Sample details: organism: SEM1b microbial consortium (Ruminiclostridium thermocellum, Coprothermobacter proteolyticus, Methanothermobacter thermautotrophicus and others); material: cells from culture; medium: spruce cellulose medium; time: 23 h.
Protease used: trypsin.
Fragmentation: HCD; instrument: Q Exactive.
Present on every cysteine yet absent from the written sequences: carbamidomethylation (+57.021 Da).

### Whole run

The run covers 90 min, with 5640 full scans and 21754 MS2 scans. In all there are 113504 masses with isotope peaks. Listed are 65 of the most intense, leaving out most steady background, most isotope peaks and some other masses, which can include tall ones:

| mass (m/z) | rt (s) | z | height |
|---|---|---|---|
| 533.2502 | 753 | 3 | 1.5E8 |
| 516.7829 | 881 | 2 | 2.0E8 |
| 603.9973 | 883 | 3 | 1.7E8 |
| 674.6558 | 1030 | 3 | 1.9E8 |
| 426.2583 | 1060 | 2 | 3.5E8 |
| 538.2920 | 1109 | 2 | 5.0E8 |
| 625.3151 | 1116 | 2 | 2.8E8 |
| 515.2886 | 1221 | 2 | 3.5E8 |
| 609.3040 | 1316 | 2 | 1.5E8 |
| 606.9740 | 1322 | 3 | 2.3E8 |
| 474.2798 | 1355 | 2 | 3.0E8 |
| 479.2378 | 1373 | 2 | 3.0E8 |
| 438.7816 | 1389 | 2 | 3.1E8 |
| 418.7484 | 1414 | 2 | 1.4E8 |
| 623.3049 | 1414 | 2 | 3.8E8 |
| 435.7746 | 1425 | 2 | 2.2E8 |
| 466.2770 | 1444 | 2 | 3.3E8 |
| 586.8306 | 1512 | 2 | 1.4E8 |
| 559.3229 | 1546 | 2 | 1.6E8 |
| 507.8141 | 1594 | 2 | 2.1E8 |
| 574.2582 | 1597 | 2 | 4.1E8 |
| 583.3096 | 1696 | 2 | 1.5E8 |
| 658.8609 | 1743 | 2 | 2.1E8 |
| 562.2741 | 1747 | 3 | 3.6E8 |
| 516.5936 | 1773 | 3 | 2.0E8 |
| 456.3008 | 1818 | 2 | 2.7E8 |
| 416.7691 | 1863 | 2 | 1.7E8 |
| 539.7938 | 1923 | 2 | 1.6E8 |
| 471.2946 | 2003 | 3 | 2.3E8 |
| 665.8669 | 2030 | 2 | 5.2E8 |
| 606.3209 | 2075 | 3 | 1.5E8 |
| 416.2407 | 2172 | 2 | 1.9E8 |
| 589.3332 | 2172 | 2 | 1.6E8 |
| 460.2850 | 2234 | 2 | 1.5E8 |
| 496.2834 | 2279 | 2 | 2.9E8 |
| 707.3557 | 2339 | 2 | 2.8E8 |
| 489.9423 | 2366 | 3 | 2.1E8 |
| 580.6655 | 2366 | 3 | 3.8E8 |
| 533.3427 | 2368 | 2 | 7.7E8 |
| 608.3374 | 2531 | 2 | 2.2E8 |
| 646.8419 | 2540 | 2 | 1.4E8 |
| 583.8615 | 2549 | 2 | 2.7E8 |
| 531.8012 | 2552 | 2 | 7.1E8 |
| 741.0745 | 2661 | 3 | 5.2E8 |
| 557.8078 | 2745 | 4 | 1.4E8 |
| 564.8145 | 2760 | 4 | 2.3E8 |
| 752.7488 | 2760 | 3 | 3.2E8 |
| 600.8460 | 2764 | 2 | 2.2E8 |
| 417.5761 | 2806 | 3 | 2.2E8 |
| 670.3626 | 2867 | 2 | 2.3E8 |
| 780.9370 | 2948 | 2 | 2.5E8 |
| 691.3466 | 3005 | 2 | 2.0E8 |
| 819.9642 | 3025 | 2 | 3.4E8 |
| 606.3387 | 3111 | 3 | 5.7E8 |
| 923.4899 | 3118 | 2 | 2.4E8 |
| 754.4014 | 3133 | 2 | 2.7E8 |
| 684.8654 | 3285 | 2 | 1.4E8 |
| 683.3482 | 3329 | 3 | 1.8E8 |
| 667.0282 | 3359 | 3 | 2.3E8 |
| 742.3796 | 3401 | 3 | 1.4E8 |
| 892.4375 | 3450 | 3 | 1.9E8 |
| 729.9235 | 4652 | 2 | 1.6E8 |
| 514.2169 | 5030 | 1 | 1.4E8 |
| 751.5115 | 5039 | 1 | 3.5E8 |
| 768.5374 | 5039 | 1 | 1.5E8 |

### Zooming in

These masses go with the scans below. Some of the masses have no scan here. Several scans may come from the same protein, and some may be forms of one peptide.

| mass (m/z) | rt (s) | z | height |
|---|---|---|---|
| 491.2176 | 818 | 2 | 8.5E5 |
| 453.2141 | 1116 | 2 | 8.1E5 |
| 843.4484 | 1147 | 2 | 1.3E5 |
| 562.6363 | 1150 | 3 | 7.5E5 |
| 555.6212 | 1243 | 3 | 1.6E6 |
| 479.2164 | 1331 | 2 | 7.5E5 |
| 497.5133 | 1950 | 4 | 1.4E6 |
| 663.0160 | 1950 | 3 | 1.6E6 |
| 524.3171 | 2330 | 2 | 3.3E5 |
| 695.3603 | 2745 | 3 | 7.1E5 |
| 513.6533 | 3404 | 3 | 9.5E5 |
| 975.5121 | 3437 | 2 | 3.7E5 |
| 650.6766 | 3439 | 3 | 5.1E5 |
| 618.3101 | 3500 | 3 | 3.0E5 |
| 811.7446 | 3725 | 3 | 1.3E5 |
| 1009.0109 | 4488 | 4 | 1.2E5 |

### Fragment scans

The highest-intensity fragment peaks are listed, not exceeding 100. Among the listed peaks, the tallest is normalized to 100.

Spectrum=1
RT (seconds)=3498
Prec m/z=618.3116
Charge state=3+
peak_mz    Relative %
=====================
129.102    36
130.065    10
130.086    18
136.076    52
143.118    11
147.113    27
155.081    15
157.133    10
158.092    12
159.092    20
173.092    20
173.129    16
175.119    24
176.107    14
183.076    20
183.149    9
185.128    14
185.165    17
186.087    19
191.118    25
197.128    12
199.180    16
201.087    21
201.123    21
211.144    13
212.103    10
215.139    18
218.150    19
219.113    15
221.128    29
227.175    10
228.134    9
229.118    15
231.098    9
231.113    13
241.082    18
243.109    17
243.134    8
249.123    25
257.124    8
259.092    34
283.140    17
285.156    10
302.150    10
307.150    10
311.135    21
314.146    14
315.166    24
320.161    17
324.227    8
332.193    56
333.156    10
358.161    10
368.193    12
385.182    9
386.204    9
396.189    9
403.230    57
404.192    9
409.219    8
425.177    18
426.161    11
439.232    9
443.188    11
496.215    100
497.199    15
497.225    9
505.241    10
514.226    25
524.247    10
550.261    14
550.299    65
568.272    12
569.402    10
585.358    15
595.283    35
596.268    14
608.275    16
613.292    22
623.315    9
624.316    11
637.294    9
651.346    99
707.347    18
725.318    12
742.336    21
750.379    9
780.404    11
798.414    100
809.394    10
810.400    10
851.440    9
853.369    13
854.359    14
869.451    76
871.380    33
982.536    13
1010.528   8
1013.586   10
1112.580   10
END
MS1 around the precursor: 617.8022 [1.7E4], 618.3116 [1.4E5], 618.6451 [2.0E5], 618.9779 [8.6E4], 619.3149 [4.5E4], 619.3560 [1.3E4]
Assignments:
147.113  y1 +K
218.150  y2 +A
332.193  y3 +N
403.230  y4 +A
550.299  y5 +F
651.346  y6 +T
798.414  y7 +F
869.451  y8 +A
982.536  y9 +I
201.087  b2 +EA
443.188  b5 +GAN
514.226  b6 +A
613.292  b7 +V
742.336  b8 +E
871.380  b9 +E
129.102  y1-H2O
130.086  y1-NH3
201.123  y2-NH3
315.166  y3-NH3
386.204  y4-NH3
780.404  y7-H2O
851.440  y8-H2O
183.076  b2-H2O
311.135  b4-H2O
425.177  b5-H2O
426.161  b5-NH3
496.215  b6-H2O
497.199  b6-NH3
595.283  b7-H2O
596.268  b7-NH3
853.369  b9-H2O
854.359  b9-NH3
173.092  a2
157.133  int IA-CO
158.092  int AN-CO
185.128  int IA
186.087  int AN
191.118  int AF-CO
215.139  int EI-CO
219.113  int AF
221.128  int FT-CO
229.118  int VE
231.098  int EE-CO
231.113  int FT-H2O
241.082  int EE-H2O
243.109  int GAN
243.134  int EI
249.123  int FT
257.124  int ANA
259.092  int EE
285.156  int NAV
302.150  int AFT-H2O
314.146  int AGAN
320.161  int AFT
333.156  int FAN
358.161  int VEE
396.189  int FTF
404.192  int FANA
Top candidate: EAGANAVEEIAFTFANAK (very strong, 99%)
Source protein: Methylmalonyl-CoA mutase, N-domain/subunit (sbm, B5Y8Z8, Coprothermobacter proteolyticus)

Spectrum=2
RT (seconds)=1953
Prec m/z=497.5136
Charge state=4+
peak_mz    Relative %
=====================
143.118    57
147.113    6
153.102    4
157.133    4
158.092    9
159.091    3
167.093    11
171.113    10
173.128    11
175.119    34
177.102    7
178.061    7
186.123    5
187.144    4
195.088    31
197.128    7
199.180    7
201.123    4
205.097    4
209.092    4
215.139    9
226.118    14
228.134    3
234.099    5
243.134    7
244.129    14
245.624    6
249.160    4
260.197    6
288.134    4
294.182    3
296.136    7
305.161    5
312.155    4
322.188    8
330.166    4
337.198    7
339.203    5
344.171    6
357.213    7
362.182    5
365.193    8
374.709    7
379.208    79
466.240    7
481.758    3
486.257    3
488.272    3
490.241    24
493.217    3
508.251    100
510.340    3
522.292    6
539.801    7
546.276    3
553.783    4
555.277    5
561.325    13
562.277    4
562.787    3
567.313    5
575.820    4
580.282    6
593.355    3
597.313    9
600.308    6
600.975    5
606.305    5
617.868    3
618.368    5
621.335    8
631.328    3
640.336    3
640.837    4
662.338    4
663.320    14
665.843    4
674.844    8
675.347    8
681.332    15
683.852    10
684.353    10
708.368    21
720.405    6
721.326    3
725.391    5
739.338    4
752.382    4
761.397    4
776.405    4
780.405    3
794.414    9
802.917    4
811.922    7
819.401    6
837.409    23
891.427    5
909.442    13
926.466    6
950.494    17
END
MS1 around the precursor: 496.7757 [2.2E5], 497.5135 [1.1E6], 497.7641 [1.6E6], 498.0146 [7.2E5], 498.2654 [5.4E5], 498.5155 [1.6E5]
Assignments:
175.119  y1 +R
322.188  y2 +F
379.208  y3 +G
508.251  y4 +E
621.335  y5 +I
708.368  y6 +S
837.409  y7 +E
950.494  y8 +L
539.801  y9++ +K
597.313  y10++ +D
761.397  y14++
811.922  y15++ +T
606.305  y17+++ +GH
171.113  b2 +GL
228.134  b3 +G
365.193  b4 +H
466.240  b5 +T
580.282  b7 +GG
681.332  b8 +T
794.414  b9 +I
909.442  b10 +D
575.820  b12++ +KL
640.336  b13++ +E
683.852  b14++ +S
158.092  y1-NH3
305.161  y2-NH3
362.182  y3-NH3
490.241  y4-H2O
245.624  y4-H2O++
819.401  y7-H2O
802.917  y15-H2O++
153.102  b2-H2O
562.277  b7-H2O
663.320  b8-H2O
776.405  b9-H2O
891.427  b10-H2O
631.328  b13-H2O++
674.844  b14-H2O++
143.118  a2
337.198  a4
167.093  int GH-CO
173.128  int SI-CO
177.102  int GF-CO
187.144  int TI-CO
195.088  int GH
197.128  int TI-H2O
201.123  int SI
205.097  int GF
215.139  int TI
243.134  int LE
244.129  int DK
296.136  int GHT
312.155  int TID-H2O
330.166  int TID
357.213  int IDK
486.257  int DKLE
640.837  b13++ 13C
675.347  b14-H2O++ 13C
684.353  b14++ 13C
Top candidate: GLGHTGGTIDKLESIEGFR (very strong, 99%)
Source protein: Pyrimidine-nucleoside phosphorylase (Cthe_0678, A3DD84, Acetivibrio thermocellus)

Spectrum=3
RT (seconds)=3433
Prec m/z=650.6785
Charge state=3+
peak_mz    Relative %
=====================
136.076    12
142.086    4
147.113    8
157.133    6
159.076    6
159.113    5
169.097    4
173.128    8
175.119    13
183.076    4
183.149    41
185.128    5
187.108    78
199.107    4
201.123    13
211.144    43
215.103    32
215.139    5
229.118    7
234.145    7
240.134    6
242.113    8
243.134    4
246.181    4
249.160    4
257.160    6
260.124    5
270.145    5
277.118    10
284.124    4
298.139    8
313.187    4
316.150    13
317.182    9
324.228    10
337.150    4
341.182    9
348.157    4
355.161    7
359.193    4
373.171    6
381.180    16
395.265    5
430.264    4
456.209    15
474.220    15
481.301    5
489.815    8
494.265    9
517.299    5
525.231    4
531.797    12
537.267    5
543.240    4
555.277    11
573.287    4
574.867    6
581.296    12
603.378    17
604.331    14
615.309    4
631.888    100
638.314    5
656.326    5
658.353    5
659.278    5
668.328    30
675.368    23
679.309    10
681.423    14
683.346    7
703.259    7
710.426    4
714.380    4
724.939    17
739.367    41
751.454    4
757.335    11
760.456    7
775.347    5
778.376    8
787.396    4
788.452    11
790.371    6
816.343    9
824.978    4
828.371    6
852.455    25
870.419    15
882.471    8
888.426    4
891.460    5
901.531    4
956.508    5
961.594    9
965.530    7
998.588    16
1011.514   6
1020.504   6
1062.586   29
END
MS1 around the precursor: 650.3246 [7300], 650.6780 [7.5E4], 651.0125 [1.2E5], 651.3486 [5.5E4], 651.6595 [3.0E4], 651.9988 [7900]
Assignments:
147.113  y1 +K
234.145  y2 +S
381.180  y3 +M(+15.99)
494.265  y4 +I
581.296  y5 +S
668.328  y6 +S
739.367  y7 +A
852.455  y8 +I
965.530  y9 +L
1062.586  y10 +P
531.797  y10++
215.103  b2 +DV
316.150  b3 +T
373.171  b4 +G
474.220  b5 +T
573.287  b6 +V
775.347  b8 +DS
888.426  b9 +I
317.182  y3-CH4SO
430.264  y4-CH4SO
517.299  y5-CH4SO
604.331  y6-CH4SO
675.368  y7-CH4SO
788.452  y8-CH4SO
901.531  y9-CH4SO
998.588  y10-CH4SO
298.139  b3-H2O
355.161  b4-H2O
456.209  b5-H2O
555.277  b6-H2O
757.335  b8-H2O
870.419  b9-H2O
187.108  a2
242.113  int TGT-H2O
260.124  int TGT
324.228  int IPL
348.157  int SIM(+15.99)
359.193  int VTGT
395.265  int PLIA
Top candidate: DVTGTVDSIPLIASSIM(+15.99)SK (very strong, 99%)
Source protein: Pyrimidine-nucleoside phosphorylase (Cthe_0678, A3DD84, Acetivibrio thermocellus)
Probable co-eluting peptide: TDNPTDLAIEGDGFFIVK, charge 3, m/z 651.33; its peaks: y2 246.181, y6 710.426, b8 828.371, y8 882.471, y9 1011.514

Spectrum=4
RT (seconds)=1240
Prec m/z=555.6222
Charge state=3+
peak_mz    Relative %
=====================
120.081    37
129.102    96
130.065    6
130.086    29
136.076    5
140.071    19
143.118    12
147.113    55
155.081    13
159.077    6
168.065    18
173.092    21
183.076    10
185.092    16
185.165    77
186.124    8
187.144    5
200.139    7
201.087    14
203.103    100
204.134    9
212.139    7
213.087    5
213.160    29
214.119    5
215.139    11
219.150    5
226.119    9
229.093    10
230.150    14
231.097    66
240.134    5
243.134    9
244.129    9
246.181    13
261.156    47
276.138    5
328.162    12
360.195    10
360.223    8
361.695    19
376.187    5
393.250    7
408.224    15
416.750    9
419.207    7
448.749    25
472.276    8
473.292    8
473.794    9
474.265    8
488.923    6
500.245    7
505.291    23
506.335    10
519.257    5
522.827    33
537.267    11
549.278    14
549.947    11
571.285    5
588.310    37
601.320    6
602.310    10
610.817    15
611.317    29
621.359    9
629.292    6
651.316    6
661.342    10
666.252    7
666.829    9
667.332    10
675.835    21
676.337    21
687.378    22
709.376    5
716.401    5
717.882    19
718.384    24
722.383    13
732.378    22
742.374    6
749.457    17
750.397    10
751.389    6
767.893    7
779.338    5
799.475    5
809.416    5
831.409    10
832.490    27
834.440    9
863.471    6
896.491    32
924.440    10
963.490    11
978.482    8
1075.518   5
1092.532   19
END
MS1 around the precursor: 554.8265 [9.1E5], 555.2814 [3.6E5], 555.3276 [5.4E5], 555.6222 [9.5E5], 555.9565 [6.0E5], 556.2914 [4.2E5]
Assignments:
147.113  y1 +K
261.156  y2 +N
360.223  y3 +V
474.265  y4 +N
588.310  y5 +N
687.378  y6 +V
834.440  y7 +F
963.490  y8 +E
1092.532  y9 +E
610.817  y10++ +K
661.342  y11++ +T
717.882  y12++ +L
231.097  b2 +TE
831.409  b7
978.482  b8 +F
129.102  y1-H2O
130.086  y1-NH3
244.129  y2-NH3
571.285  y5-NH3
709.376  y12-NH3++
213.087  b2-H2O
203.103  a2
549.947  precursor-NH3+++
328.162  int VNN
376.187  int EFV
472.276  int ELTK
120.081  Imm-F
718.384  y12++ 13C
Top candidate: TELTKEEFVNNVNK (very strong, 99%)
Source protein: Pyrimidine-nucleoside phosphorylase (Cthe_0678, A3DD84, Acetivibrio thermocellus)

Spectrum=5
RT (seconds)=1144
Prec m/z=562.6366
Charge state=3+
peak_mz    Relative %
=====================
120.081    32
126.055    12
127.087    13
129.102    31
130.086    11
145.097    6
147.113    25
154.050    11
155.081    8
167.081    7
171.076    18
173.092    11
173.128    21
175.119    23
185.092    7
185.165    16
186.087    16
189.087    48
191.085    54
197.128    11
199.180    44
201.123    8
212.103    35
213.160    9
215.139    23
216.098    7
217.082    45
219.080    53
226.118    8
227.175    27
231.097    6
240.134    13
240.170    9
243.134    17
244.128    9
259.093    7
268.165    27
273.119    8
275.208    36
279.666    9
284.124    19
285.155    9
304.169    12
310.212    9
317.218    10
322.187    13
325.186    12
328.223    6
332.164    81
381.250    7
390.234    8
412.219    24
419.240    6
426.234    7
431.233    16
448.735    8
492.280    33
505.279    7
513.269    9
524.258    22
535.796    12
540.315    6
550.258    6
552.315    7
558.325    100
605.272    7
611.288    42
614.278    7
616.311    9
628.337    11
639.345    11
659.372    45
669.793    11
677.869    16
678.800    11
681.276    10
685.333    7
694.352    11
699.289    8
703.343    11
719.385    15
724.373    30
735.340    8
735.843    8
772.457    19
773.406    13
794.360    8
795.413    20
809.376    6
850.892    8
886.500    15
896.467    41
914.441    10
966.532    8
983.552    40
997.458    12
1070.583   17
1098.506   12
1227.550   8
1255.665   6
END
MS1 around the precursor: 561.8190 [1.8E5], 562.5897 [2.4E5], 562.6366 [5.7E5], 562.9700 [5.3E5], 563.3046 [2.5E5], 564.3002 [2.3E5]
Assignments:
147.113  y1 +K
275.208  y2 +K
390.234  y3 +D
558.325  y5 +PA
279.666  y5++
659.372  y6 +T
772.457  y7 +L
886.500  y8 +N
983.552  y9 +P
492.280  y9++
1070.583  y10 +S
535.796  y10++
1255.665  y12 +GQ
628.337  y12++
677.869  y13++ +V
219.080  b2 +M(+15.99)A
332.164  b3 +I
431.233  b4 +V
616.311  b6 +GQ
703.343  b7 +S
914.441  b9 +PN
129.102  y1-H2O
130.086  y1-NH3
540.315  y5-H2O
966.532  y9-NH3
155.081  b2-CH4SO
268.165  b3-CH4SO
552.315  b6-CH4SO
639.345  b7-CH4SO
685.333  b7-H2O
191.085  a2
304.169  a3
273.119  int GQS
284.124  int PAD
285.155  int VGQ
325.186  int PNL
412.219  int SPNL
426.234  int PNLT
Top candidate: M(+15.99)AIVGQSPNLTPADKK (very strong, 99%)
Source protein: Pyrimidine-nucleoside phosphorylase (Cthe_0678, A3DD84, Acetivibrio thermocellus)

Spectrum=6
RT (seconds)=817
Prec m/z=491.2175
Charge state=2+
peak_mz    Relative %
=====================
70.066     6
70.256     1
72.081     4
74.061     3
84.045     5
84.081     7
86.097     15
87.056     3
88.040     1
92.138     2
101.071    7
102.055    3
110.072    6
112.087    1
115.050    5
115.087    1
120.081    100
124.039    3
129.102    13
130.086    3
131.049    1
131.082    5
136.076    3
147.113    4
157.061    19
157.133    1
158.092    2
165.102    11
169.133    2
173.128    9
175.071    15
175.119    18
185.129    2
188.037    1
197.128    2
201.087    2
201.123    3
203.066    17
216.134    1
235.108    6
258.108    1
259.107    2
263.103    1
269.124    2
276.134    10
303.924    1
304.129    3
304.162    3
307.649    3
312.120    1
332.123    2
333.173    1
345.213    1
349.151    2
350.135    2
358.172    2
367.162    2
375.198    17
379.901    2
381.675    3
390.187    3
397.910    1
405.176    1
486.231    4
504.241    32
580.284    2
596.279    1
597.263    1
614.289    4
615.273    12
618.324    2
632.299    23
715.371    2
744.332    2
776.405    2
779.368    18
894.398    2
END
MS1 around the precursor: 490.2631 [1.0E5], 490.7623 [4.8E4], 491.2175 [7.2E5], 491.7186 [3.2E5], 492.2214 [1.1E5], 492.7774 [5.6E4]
Assignments:
175.119  y1 +R
304.162  y2 +E
375.198  y3 +A
504.241  y4 +E
632.299  y5 +Q
779.368  y6 +F
390.187  y6++
894.398  y7 +D
203.066  b2 +SD
350.135  b3 +F
158.092  y1-NH3
358.172  y3-NH3
486.231  y4-H2O
614.289  y5-H2O
615.273  y5-NH3
307.649  y5-H2O++
381.675  y6-NH3++
332.123  b3-H2O
175.071  a2
201.087  int EA
235.108  int DF-CO
258.108  int QE
263.103  int DF
276.134  int FQ
405.176  int FQE
84.045  Imm-E-H2O
88.040  Imm-D
101.071  Imm-Q
102.055  Imm-E
112.087  Imm-R-NH3
120.081  Imm-F
Top candidate: SDFQEAER (very strong, 99%)
Source protein: Pyrimidine-nucleoside phosphorylase (Cthe_0678, A3DD84, Acetivibrio thermocellus)

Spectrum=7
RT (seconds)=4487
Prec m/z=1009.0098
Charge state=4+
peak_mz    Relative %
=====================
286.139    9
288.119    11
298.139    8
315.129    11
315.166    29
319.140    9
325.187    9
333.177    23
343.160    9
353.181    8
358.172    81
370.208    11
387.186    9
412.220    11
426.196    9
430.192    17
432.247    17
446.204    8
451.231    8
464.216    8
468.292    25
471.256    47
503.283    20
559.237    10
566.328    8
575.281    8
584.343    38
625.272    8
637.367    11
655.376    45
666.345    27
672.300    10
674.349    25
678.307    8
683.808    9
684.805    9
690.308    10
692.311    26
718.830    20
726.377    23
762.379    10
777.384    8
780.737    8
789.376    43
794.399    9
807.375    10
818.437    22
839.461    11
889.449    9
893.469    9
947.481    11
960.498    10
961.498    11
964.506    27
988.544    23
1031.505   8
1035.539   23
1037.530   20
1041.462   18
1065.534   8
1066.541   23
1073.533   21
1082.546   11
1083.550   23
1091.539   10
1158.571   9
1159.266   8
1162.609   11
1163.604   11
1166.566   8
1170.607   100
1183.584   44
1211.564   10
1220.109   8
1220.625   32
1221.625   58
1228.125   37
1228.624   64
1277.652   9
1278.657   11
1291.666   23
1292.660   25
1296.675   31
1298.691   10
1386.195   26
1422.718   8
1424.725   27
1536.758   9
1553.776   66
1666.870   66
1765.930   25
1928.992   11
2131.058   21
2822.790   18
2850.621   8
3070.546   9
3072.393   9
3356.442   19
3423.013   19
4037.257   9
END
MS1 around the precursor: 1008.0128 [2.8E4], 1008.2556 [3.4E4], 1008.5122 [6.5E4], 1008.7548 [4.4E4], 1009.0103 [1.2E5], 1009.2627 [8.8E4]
Assignments:
468.292  y4
726.377  y6 +EE
839.461  y7 +L
1082.546  y9 +NE
1183.584  y10 +T
1296.675  y11 +L
1424.725  y12 +Q
1553.776  y13 +E
777.384  y13++
1666.870  y14 +I
1765.930  y15 +V
1928.992  y16 +Y
1065.534  y19++ +GGS
1170.607  y21++ +PL
780.737  y21+++
1228.125  y22++ +D
1277.652  y23++ +V
358.172  b3 +TQQ
471.256  b4 +I
584.343  b5 +L
655.376  b6 +A
818.437  b7 +Y
947.481  b8 +E
1091.539  b10 +SG
1166.566  y10-NH3
1278.657  y11-H2O
1536.758  y13-NH3
566.328  b5-H2O
637.367  b6-H2O
1073.533  b10-H2O
286.139  int VAD
288.119  int ADT
315.166  int SGVA
325.187  int PLGG
343.160  int GVAD
370.208  int QQI
387.186  int VADT
412.220  int PLGGS
451.231  int EHIA
575.281  int PLGGSY
1083.550  y9 13C
1228.624  y22++ 13C
Top candidate: TQQILAYESGVADTVDPLGGSYVIEQLTNELEEHIAK picked at isotope +2 (very strong, 99%)
Source protein: Methylmalonyl-CoA mutase, N-domain/subunit (sbm, B5Y8Z8, Coprothermobacter proteolyticus)

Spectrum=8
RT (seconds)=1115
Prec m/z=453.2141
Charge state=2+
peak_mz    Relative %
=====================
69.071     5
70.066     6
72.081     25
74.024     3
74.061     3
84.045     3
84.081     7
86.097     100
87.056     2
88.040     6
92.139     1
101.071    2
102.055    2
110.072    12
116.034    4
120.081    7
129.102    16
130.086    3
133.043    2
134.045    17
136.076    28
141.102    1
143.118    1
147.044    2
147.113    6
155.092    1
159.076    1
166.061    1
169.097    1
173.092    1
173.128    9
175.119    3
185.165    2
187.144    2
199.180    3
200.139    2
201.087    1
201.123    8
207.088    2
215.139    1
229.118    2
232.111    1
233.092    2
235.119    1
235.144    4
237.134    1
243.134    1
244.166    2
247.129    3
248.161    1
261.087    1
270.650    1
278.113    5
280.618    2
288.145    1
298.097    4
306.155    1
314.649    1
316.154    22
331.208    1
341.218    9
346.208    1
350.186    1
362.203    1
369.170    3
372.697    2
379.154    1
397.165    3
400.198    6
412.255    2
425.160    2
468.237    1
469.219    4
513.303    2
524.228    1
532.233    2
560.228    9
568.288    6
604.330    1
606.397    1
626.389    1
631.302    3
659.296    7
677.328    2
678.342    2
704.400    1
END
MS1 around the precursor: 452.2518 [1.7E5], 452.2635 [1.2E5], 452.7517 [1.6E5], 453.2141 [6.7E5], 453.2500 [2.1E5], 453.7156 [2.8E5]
Assignments: none made
Top candidate: unassigned

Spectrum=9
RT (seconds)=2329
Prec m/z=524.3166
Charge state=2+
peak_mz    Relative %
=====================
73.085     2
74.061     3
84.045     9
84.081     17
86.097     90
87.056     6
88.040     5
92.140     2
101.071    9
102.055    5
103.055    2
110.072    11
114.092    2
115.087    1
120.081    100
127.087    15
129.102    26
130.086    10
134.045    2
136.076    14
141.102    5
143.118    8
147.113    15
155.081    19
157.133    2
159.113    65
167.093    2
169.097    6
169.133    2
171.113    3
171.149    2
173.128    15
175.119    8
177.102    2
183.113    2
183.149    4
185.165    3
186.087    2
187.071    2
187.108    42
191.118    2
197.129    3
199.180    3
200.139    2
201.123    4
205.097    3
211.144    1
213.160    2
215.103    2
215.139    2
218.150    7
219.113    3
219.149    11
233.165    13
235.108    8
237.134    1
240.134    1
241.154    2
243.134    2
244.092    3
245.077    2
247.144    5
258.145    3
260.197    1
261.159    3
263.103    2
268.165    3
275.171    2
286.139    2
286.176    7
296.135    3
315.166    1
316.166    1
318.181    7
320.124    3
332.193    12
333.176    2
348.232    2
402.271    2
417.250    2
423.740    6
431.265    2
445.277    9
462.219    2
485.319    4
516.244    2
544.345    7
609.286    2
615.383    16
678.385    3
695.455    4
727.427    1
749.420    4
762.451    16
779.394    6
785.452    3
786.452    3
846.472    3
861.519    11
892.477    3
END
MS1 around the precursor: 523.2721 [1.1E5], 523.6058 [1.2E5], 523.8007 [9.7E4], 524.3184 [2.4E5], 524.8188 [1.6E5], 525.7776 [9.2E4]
Assignments:
147.113  y1 +K
275.171  y2 +Q
332.193  y3 +G
445.277  y4 +L
544.345  y5 +V
615.383  y6 +A
762.451  y7 +F
861.519  y8 +V
431.265  y8++
187.108  b2 +SV
286.176  b3 +V
129.102  y1-H2O
130.086  y1-NH3
258.145  y2-NH3
315.166  y3-NH3
169.097  b2-H2O
268.165  b3-H2O
159.113  a2
143.118  int AV-CO
171.113  int AV
185.165  int VL-CO
186.087  int GQ
191.118  int FA-CO
213.160  int VL
219.113  int FA
219.149  int VF-CO
247.144  int VF
318.181  int VFA
417.250  int VVFA
84.045  Imm-Q-NH3
84.081  Imm-K-NH3
86.097  Imm-L/I
101.071  Imm-Q
120.081  Imm-F
Top candidate: SVVFAVLGQK (very strong, 99%)
Source protein: M18 family aminopeptidase (lap, B5Y7J5, Coprothermobacter proteolyticus)

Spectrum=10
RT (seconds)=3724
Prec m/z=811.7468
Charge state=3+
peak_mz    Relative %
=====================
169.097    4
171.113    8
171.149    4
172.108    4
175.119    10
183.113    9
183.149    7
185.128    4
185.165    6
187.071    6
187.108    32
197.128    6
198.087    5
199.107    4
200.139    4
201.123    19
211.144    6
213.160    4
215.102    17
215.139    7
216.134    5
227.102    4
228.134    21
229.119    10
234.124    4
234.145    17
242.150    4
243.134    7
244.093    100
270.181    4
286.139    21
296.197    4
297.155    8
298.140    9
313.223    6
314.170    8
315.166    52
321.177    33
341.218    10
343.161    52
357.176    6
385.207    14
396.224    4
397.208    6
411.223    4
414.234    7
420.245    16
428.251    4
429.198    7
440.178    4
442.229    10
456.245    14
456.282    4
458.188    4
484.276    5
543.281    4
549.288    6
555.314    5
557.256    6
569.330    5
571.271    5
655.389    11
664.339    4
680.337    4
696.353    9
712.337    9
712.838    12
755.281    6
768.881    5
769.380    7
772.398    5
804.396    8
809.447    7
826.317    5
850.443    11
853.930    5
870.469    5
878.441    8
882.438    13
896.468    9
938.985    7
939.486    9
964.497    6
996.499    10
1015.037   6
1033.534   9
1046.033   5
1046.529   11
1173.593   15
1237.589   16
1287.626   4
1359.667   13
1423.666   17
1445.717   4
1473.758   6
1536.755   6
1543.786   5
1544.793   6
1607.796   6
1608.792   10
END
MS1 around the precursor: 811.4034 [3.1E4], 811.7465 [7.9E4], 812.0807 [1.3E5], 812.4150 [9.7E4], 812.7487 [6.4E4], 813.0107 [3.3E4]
Assignments:
234.145  y2 +SK
321.177  y3 +S
420.245  y4 +V
549.288  y5 +E
696.353  y6 +F
809.447  y7 +L
896.468  y8 +S
1033.534  y9 +H
1237.589  y11 +GM(+15.99)
1423.666  y12 +W
712.337  y12++
1536.755  y13 +L
768.881  y13++
1607.796  y14 +A
804.396  y14++
853.930  y15++ +V
882.438  y16++ +G
938.985  y17++ +I
996.499  y18++ +D
1046.033  y19++ +V
244.093  b3 +GAD
343.161  b4 +V
442.229  b5 +V
557.256  b6 +D
769.380  b15++
216.134  y2-H2O
1173.593  y11-CH4SO
1359.667  y12-CH4SO
680.337  y12-CH4SO++
1543.786  y14-CH4SO
772.398  y14-CH4SO++
850.443  y16-CH4SO++
964.497  y18-CH4SO++
315.166  a4
414.234  a5
228.134  int GVA
270.181  int IGV
286.139  int ADV
314.170  int DVV
341.218  int IGVA
385.207  int ADVV
429.198  int DVVD
712.838  y12++ 13C
939.486  y17++ 13C
1046.529  y19++ 13C
1544.793  y14-CH4SO 13C
1608.792  y14 13C
Top candidate: GADVVDIGVALWGM(+15.99)HSLFEVSSK (very strong, 99%)
Source protein: M18 family aminopeptidase (lap, B5Y7J5, Coprothermobacter proteolyticus)

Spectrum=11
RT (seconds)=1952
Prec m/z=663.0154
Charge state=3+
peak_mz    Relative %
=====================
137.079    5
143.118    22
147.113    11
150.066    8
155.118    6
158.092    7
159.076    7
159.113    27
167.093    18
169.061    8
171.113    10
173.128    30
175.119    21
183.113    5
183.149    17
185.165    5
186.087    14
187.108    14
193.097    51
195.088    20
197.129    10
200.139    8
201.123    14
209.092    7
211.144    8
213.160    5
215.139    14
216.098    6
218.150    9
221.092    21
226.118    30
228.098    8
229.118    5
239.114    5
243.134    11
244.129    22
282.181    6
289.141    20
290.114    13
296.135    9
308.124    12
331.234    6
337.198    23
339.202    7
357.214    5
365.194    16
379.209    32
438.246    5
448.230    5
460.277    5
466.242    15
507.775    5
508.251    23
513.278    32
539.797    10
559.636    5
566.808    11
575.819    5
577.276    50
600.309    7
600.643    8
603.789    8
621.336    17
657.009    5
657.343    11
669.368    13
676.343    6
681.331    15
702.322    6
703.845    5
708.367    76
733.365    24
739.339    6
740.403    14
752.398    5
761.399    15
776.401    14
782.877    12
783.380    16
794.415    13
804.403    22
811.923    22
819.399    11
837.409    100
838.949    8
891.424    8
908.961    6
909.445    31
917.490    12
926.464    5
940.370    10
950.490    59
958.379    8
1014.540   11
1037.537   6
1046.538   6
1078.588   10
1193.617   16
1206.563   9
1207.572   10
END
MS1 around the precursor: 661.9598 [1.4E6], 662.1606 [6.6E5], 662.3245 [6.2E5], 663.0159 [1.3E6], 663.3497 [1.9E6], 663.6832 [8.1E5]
Same neutral mass as scan 2, at another charge and at about the same time. The peaks in common include scan 2's y4, y5, y6, y7, y8, y9++, y14++ and y15++.
Assignments:
175.119  y1 +R
379.209  y3 +GF
508.251  y4 +E
621.336  y5 +I
708.367  y6 +S
837.409  y7 +E
950.490  y8 +L
1078.588  y9 +K
539.797  y9++
1193.617  y10 +D
761.399  y14++
811.923  y15++ +T
908.961  y17++ +GH
171.113  b2 +GL
365.194  b4 +GH
466.242  b5 +T
681.331  b8 +GGT
794.415  b9 +I
909.445  b10 +D
1037.537  b11 +K
575.819  b12++ +L
158.092  y1-NH3
819.399  y7-H2O
752.398  y14-H2O++
448.230  b5-H2O
776.401  b9-H2O
891.424  b10-H2O
566.808  b12-H2O++
143.118  a2
200.139  a3
337.198  a4
438.246  a5
657.009  precursor-H2O+++
657.343  precursor-NH3+++
159.076  int TG
167.093  int GH-CO
173.128  int SI-CO
183.113  int SI-H2O
195.088  int GH
197.129  int TI-H2O
201.123  int SI
215.139  int TI
216.098  int TGG
229.118  int ID
239.114  int HT
243.134  int LE
244.129  int DK
296.135  int GHT
357.214  int IDK
Top candidate: GLGHTGGTIDKLESIEGFR (very strong, 99%)
Source protein: Pyrimidine-nucleoside phosphorylase (Cthe_0678, A3DD84, Acetivibrio thermocellus)
Probable co-eluting peptide: GYSIGTSLCEDDKVELAK, charge 3, m/z 662.32; its peaks: y1 147.113, y2 218.150, b2 221.092, b3 308.124, y3 331.234, y4 460.277, y8 917.490, y9 1046.538, y10 1206.563

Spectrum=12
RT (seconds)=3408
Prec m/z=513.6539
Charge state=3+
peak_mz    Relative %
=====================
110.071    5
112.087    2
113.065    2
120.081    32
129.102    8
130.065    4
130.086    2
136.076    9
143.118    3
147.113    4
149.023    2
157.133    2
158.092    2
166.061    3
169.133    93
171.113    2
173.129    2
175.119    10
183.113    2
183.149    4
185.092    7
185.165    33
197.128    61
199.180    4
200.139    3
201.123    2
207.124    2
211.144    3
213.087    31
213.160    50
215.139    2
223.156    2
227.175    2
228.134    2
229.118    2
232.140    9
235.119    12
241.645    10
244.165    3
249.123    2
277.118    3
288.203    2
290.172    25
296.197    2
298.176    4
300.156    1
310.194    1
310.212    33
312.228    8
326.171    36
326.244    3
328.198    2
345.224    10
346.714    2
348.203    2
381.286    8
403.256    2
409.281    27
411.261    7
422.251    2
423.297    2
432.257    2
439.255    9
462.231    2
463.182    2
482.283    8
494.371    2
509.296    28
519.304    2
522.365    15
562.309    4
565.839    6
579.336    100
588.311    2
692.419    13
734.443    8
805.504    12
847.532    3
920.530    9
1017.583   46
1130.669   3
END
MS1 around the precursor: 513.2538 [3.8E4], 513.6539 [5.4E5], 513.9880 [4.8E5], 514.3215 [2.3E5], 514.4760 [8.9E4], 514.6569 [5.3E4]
Assignments:
175.119  y1 +R
232.140  y2 +G
345.224  y3 +L
482.283  y4 +H
241.645  y4++
579.336  y5 +P
290.172  y5++
692.419  y6 +L
346.714  y6++
805.504  y7 +I
403.256  y7++
920.530  y8 +D
1017.583  y9 +P
509.296  y9++
1130.669  y10 +I
565.839  y10++
197.128  b2 +PV
310.212  b3 +L
409.281  b4 +V
522.365  b5 +I
734.443  b7 +PD
847.532  b8 +I
158.092  y1-NH3
328.198  y3-NH3
562.309  y5-NH3
169.133  a2
381.286  a4
494.371  a5
143.118  int LG-CO
171.113  int LG
183.149  int IP-CO
185.092  int PD-CO
185.165  int VL-CO
199.180  int IL-CO
201.123  int DI-CO
207.124  int PH-CO
211.144  int IP
213.087  int PD
213.160  int VL
227.175  int IL
229.118  int DI
235.119  int PH
312.228  int VLV
326.171  int IPD
326.244  int LVI
348.203  int LPH
423.297  int LVIP
439.255  int IPDI
110.071  Imm-H
112.087  Imm-R-NH3
Top candidate: PVLVIPDILPHLGR (very strong, 99%)
Source protein: M18 family aminopeptidase (lap, B5Y7J5, Coprothermobacter proteolyticus)

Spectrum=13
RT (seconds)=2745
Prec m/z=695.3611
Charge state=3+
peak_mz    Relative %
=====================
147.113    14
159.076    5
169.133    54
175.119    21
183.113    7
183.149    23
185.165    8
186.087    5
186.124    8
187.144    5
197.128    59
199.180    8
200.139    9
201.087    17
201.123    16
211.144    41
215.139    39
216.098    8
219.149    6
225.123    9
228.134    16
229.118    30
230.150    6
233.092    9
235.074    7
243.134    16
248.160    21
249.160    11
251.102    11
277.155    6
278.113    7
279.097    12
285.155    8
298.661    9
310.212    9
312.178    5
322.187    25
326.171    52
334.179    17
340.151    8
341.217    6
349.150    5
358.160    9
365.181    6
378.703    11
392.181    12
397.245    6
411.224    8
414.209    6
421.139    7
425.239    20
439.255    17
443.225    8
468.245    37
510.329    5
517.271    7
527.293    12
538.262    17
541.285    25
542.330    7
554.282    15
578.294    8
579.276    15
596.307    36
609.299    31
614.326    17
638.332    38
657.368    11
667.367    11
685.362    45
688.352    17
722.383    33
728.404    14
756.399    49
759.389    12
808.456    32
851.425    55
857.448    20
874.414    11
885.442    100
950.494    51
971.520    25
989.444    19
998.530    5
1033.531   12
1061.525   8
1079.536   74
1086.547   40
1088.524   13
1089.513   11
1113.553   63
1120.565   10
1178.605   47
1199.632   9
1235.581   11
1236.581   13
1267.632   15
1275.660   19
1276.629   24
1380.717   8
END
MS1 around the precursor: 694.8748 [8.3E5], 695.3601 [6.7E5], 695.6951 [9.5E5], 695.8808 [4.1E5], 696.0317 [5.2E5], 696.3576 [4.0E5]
Assignments:
147.113  y1 +K
248.160  y2 +T
411.224  y3 +Y
468.245  y4 +G
596.307  y5 +Q
808.456  y7 +IV
971.520  y8 +Y
1086.547  y9 +D
1199.632  y10 +I
414.209  b4
527.293  b5 +L
614.326  b6 +S
685.362  b7 +A
756.399  b8 +A
378.703  b8++
885.442  b9 +E
443.225  b9++
998.530  b10 +I
1113.553  b11 +D
230.150  y2-H2O
578.294  y5-H2O
579.276  y5-NH3
334.179  b7-H2O++
657.368  a7
728.404  a8
857.448  a9
285.155  int VQG
340.151  int EID-H2O
341.217  int IVQ
349.150  int QGY
358.160  int EID
392.181  int IDY
Top candidate: RGEALSAAEIDYIVQGYTK (very strong, 99%)
Source protein: Pyrimidine-nucleoside phosphorylase (Cthe_0678, A3DD84, Acetivibrio thermocellus)

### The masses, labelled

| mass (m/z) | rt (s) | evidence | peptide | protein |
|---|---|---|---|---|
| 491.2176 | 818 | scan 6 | SDFQEAER | Pyrimidine-nucleoside phosphorylase (A3DD84) |
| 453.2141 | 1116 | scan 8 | unassigned | - |
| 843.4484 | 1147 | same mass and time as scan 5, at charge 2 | M(+15.99)AIVGQSPNLTPADKK | Pyrimidine-nucleoside phosphorylase (A3DD84) |
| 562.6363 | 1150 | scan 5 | M(+15.99)AIVGQSPNLTPADKK | Pyrimidine-nucleoside phosphorylase (A3DD84) |
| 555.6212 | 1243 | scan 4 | TELTKEEFVNNVNK | Pyrimidine-nucleoside phosphorylase (A3DD84) |
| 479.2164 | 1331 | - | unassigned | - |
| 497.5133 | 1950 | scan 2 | GLGHTGGTIDKLESIEGFR | Pyrimidine-nucleoside phosphorylase (A3DD84) |
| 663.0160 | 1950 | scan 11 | GLGHTGGTIDKLESIEGFR | Pyrimidine-nucleoside phosphorylase (A3DD84) |
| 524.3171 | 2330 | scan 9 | SVVFAVLGQK | lap |
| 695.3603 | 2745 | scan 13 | RGEALSAAEIDYIVQGYTK | Pyrimidine-nucleoside phosphorylase (A3DD84) |
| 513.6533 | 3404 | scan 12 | PVLVIPDILPHLGR | lap |
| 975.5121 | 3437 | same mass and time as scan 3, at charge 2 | DVTGTVDSIPLIASSIM(+15.99)SK | Pyrimidine-nucleoside phosphorylase (A3DD84) |
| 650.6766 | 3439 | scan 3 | DVTGTVDSIPLIASSIM(+15.99)SK | Pyrimidine-nucleoside phosphorylase (A3DD84) |
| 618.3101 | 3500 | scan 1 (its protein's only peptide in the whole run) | EAGANAVEEIAFTFANAK | sbm (rests on one peptide) |
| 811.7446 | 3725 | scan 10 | GADVVDIGVALWGM(+15.99)HSLFEVSSK | lap |
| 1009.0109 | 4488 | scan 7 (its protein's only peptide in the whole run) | TQQILAYESGVADTVDPLGGSYVIEQLTNELEEHIAK picked at isotope +2 | sbm (rests on one peptide) |

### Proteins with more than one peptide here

- Scans 1 and 7: 2 peptides of Methylmalonyl-CoA mutase, N-domain/subunit (sbm, B5Y8Z8, Coprothermobacter proteolyticus). These scans cover residues 238-255 and 378-414 of its 552 residues.
- Scans 2, 3, 4, 5, 6, 11 and 13: 6 peptides of Pyrimidine-nucleoside phosphorylase (Cthe_0678, A3DD84, Acetivibrio thermocellus). These scans cover residues 12-30, 113-145, 148-163, 169-187 and 402-409 of its 433 residues.
- Scans 9, 10 and 12: 3 peptides of M18 family aminopeptidase (lap, B5Y7J5, Coprothermobacter proteolyticus). These scans cover residues 76-85, 162-175 and 421-443 of its 461 residues.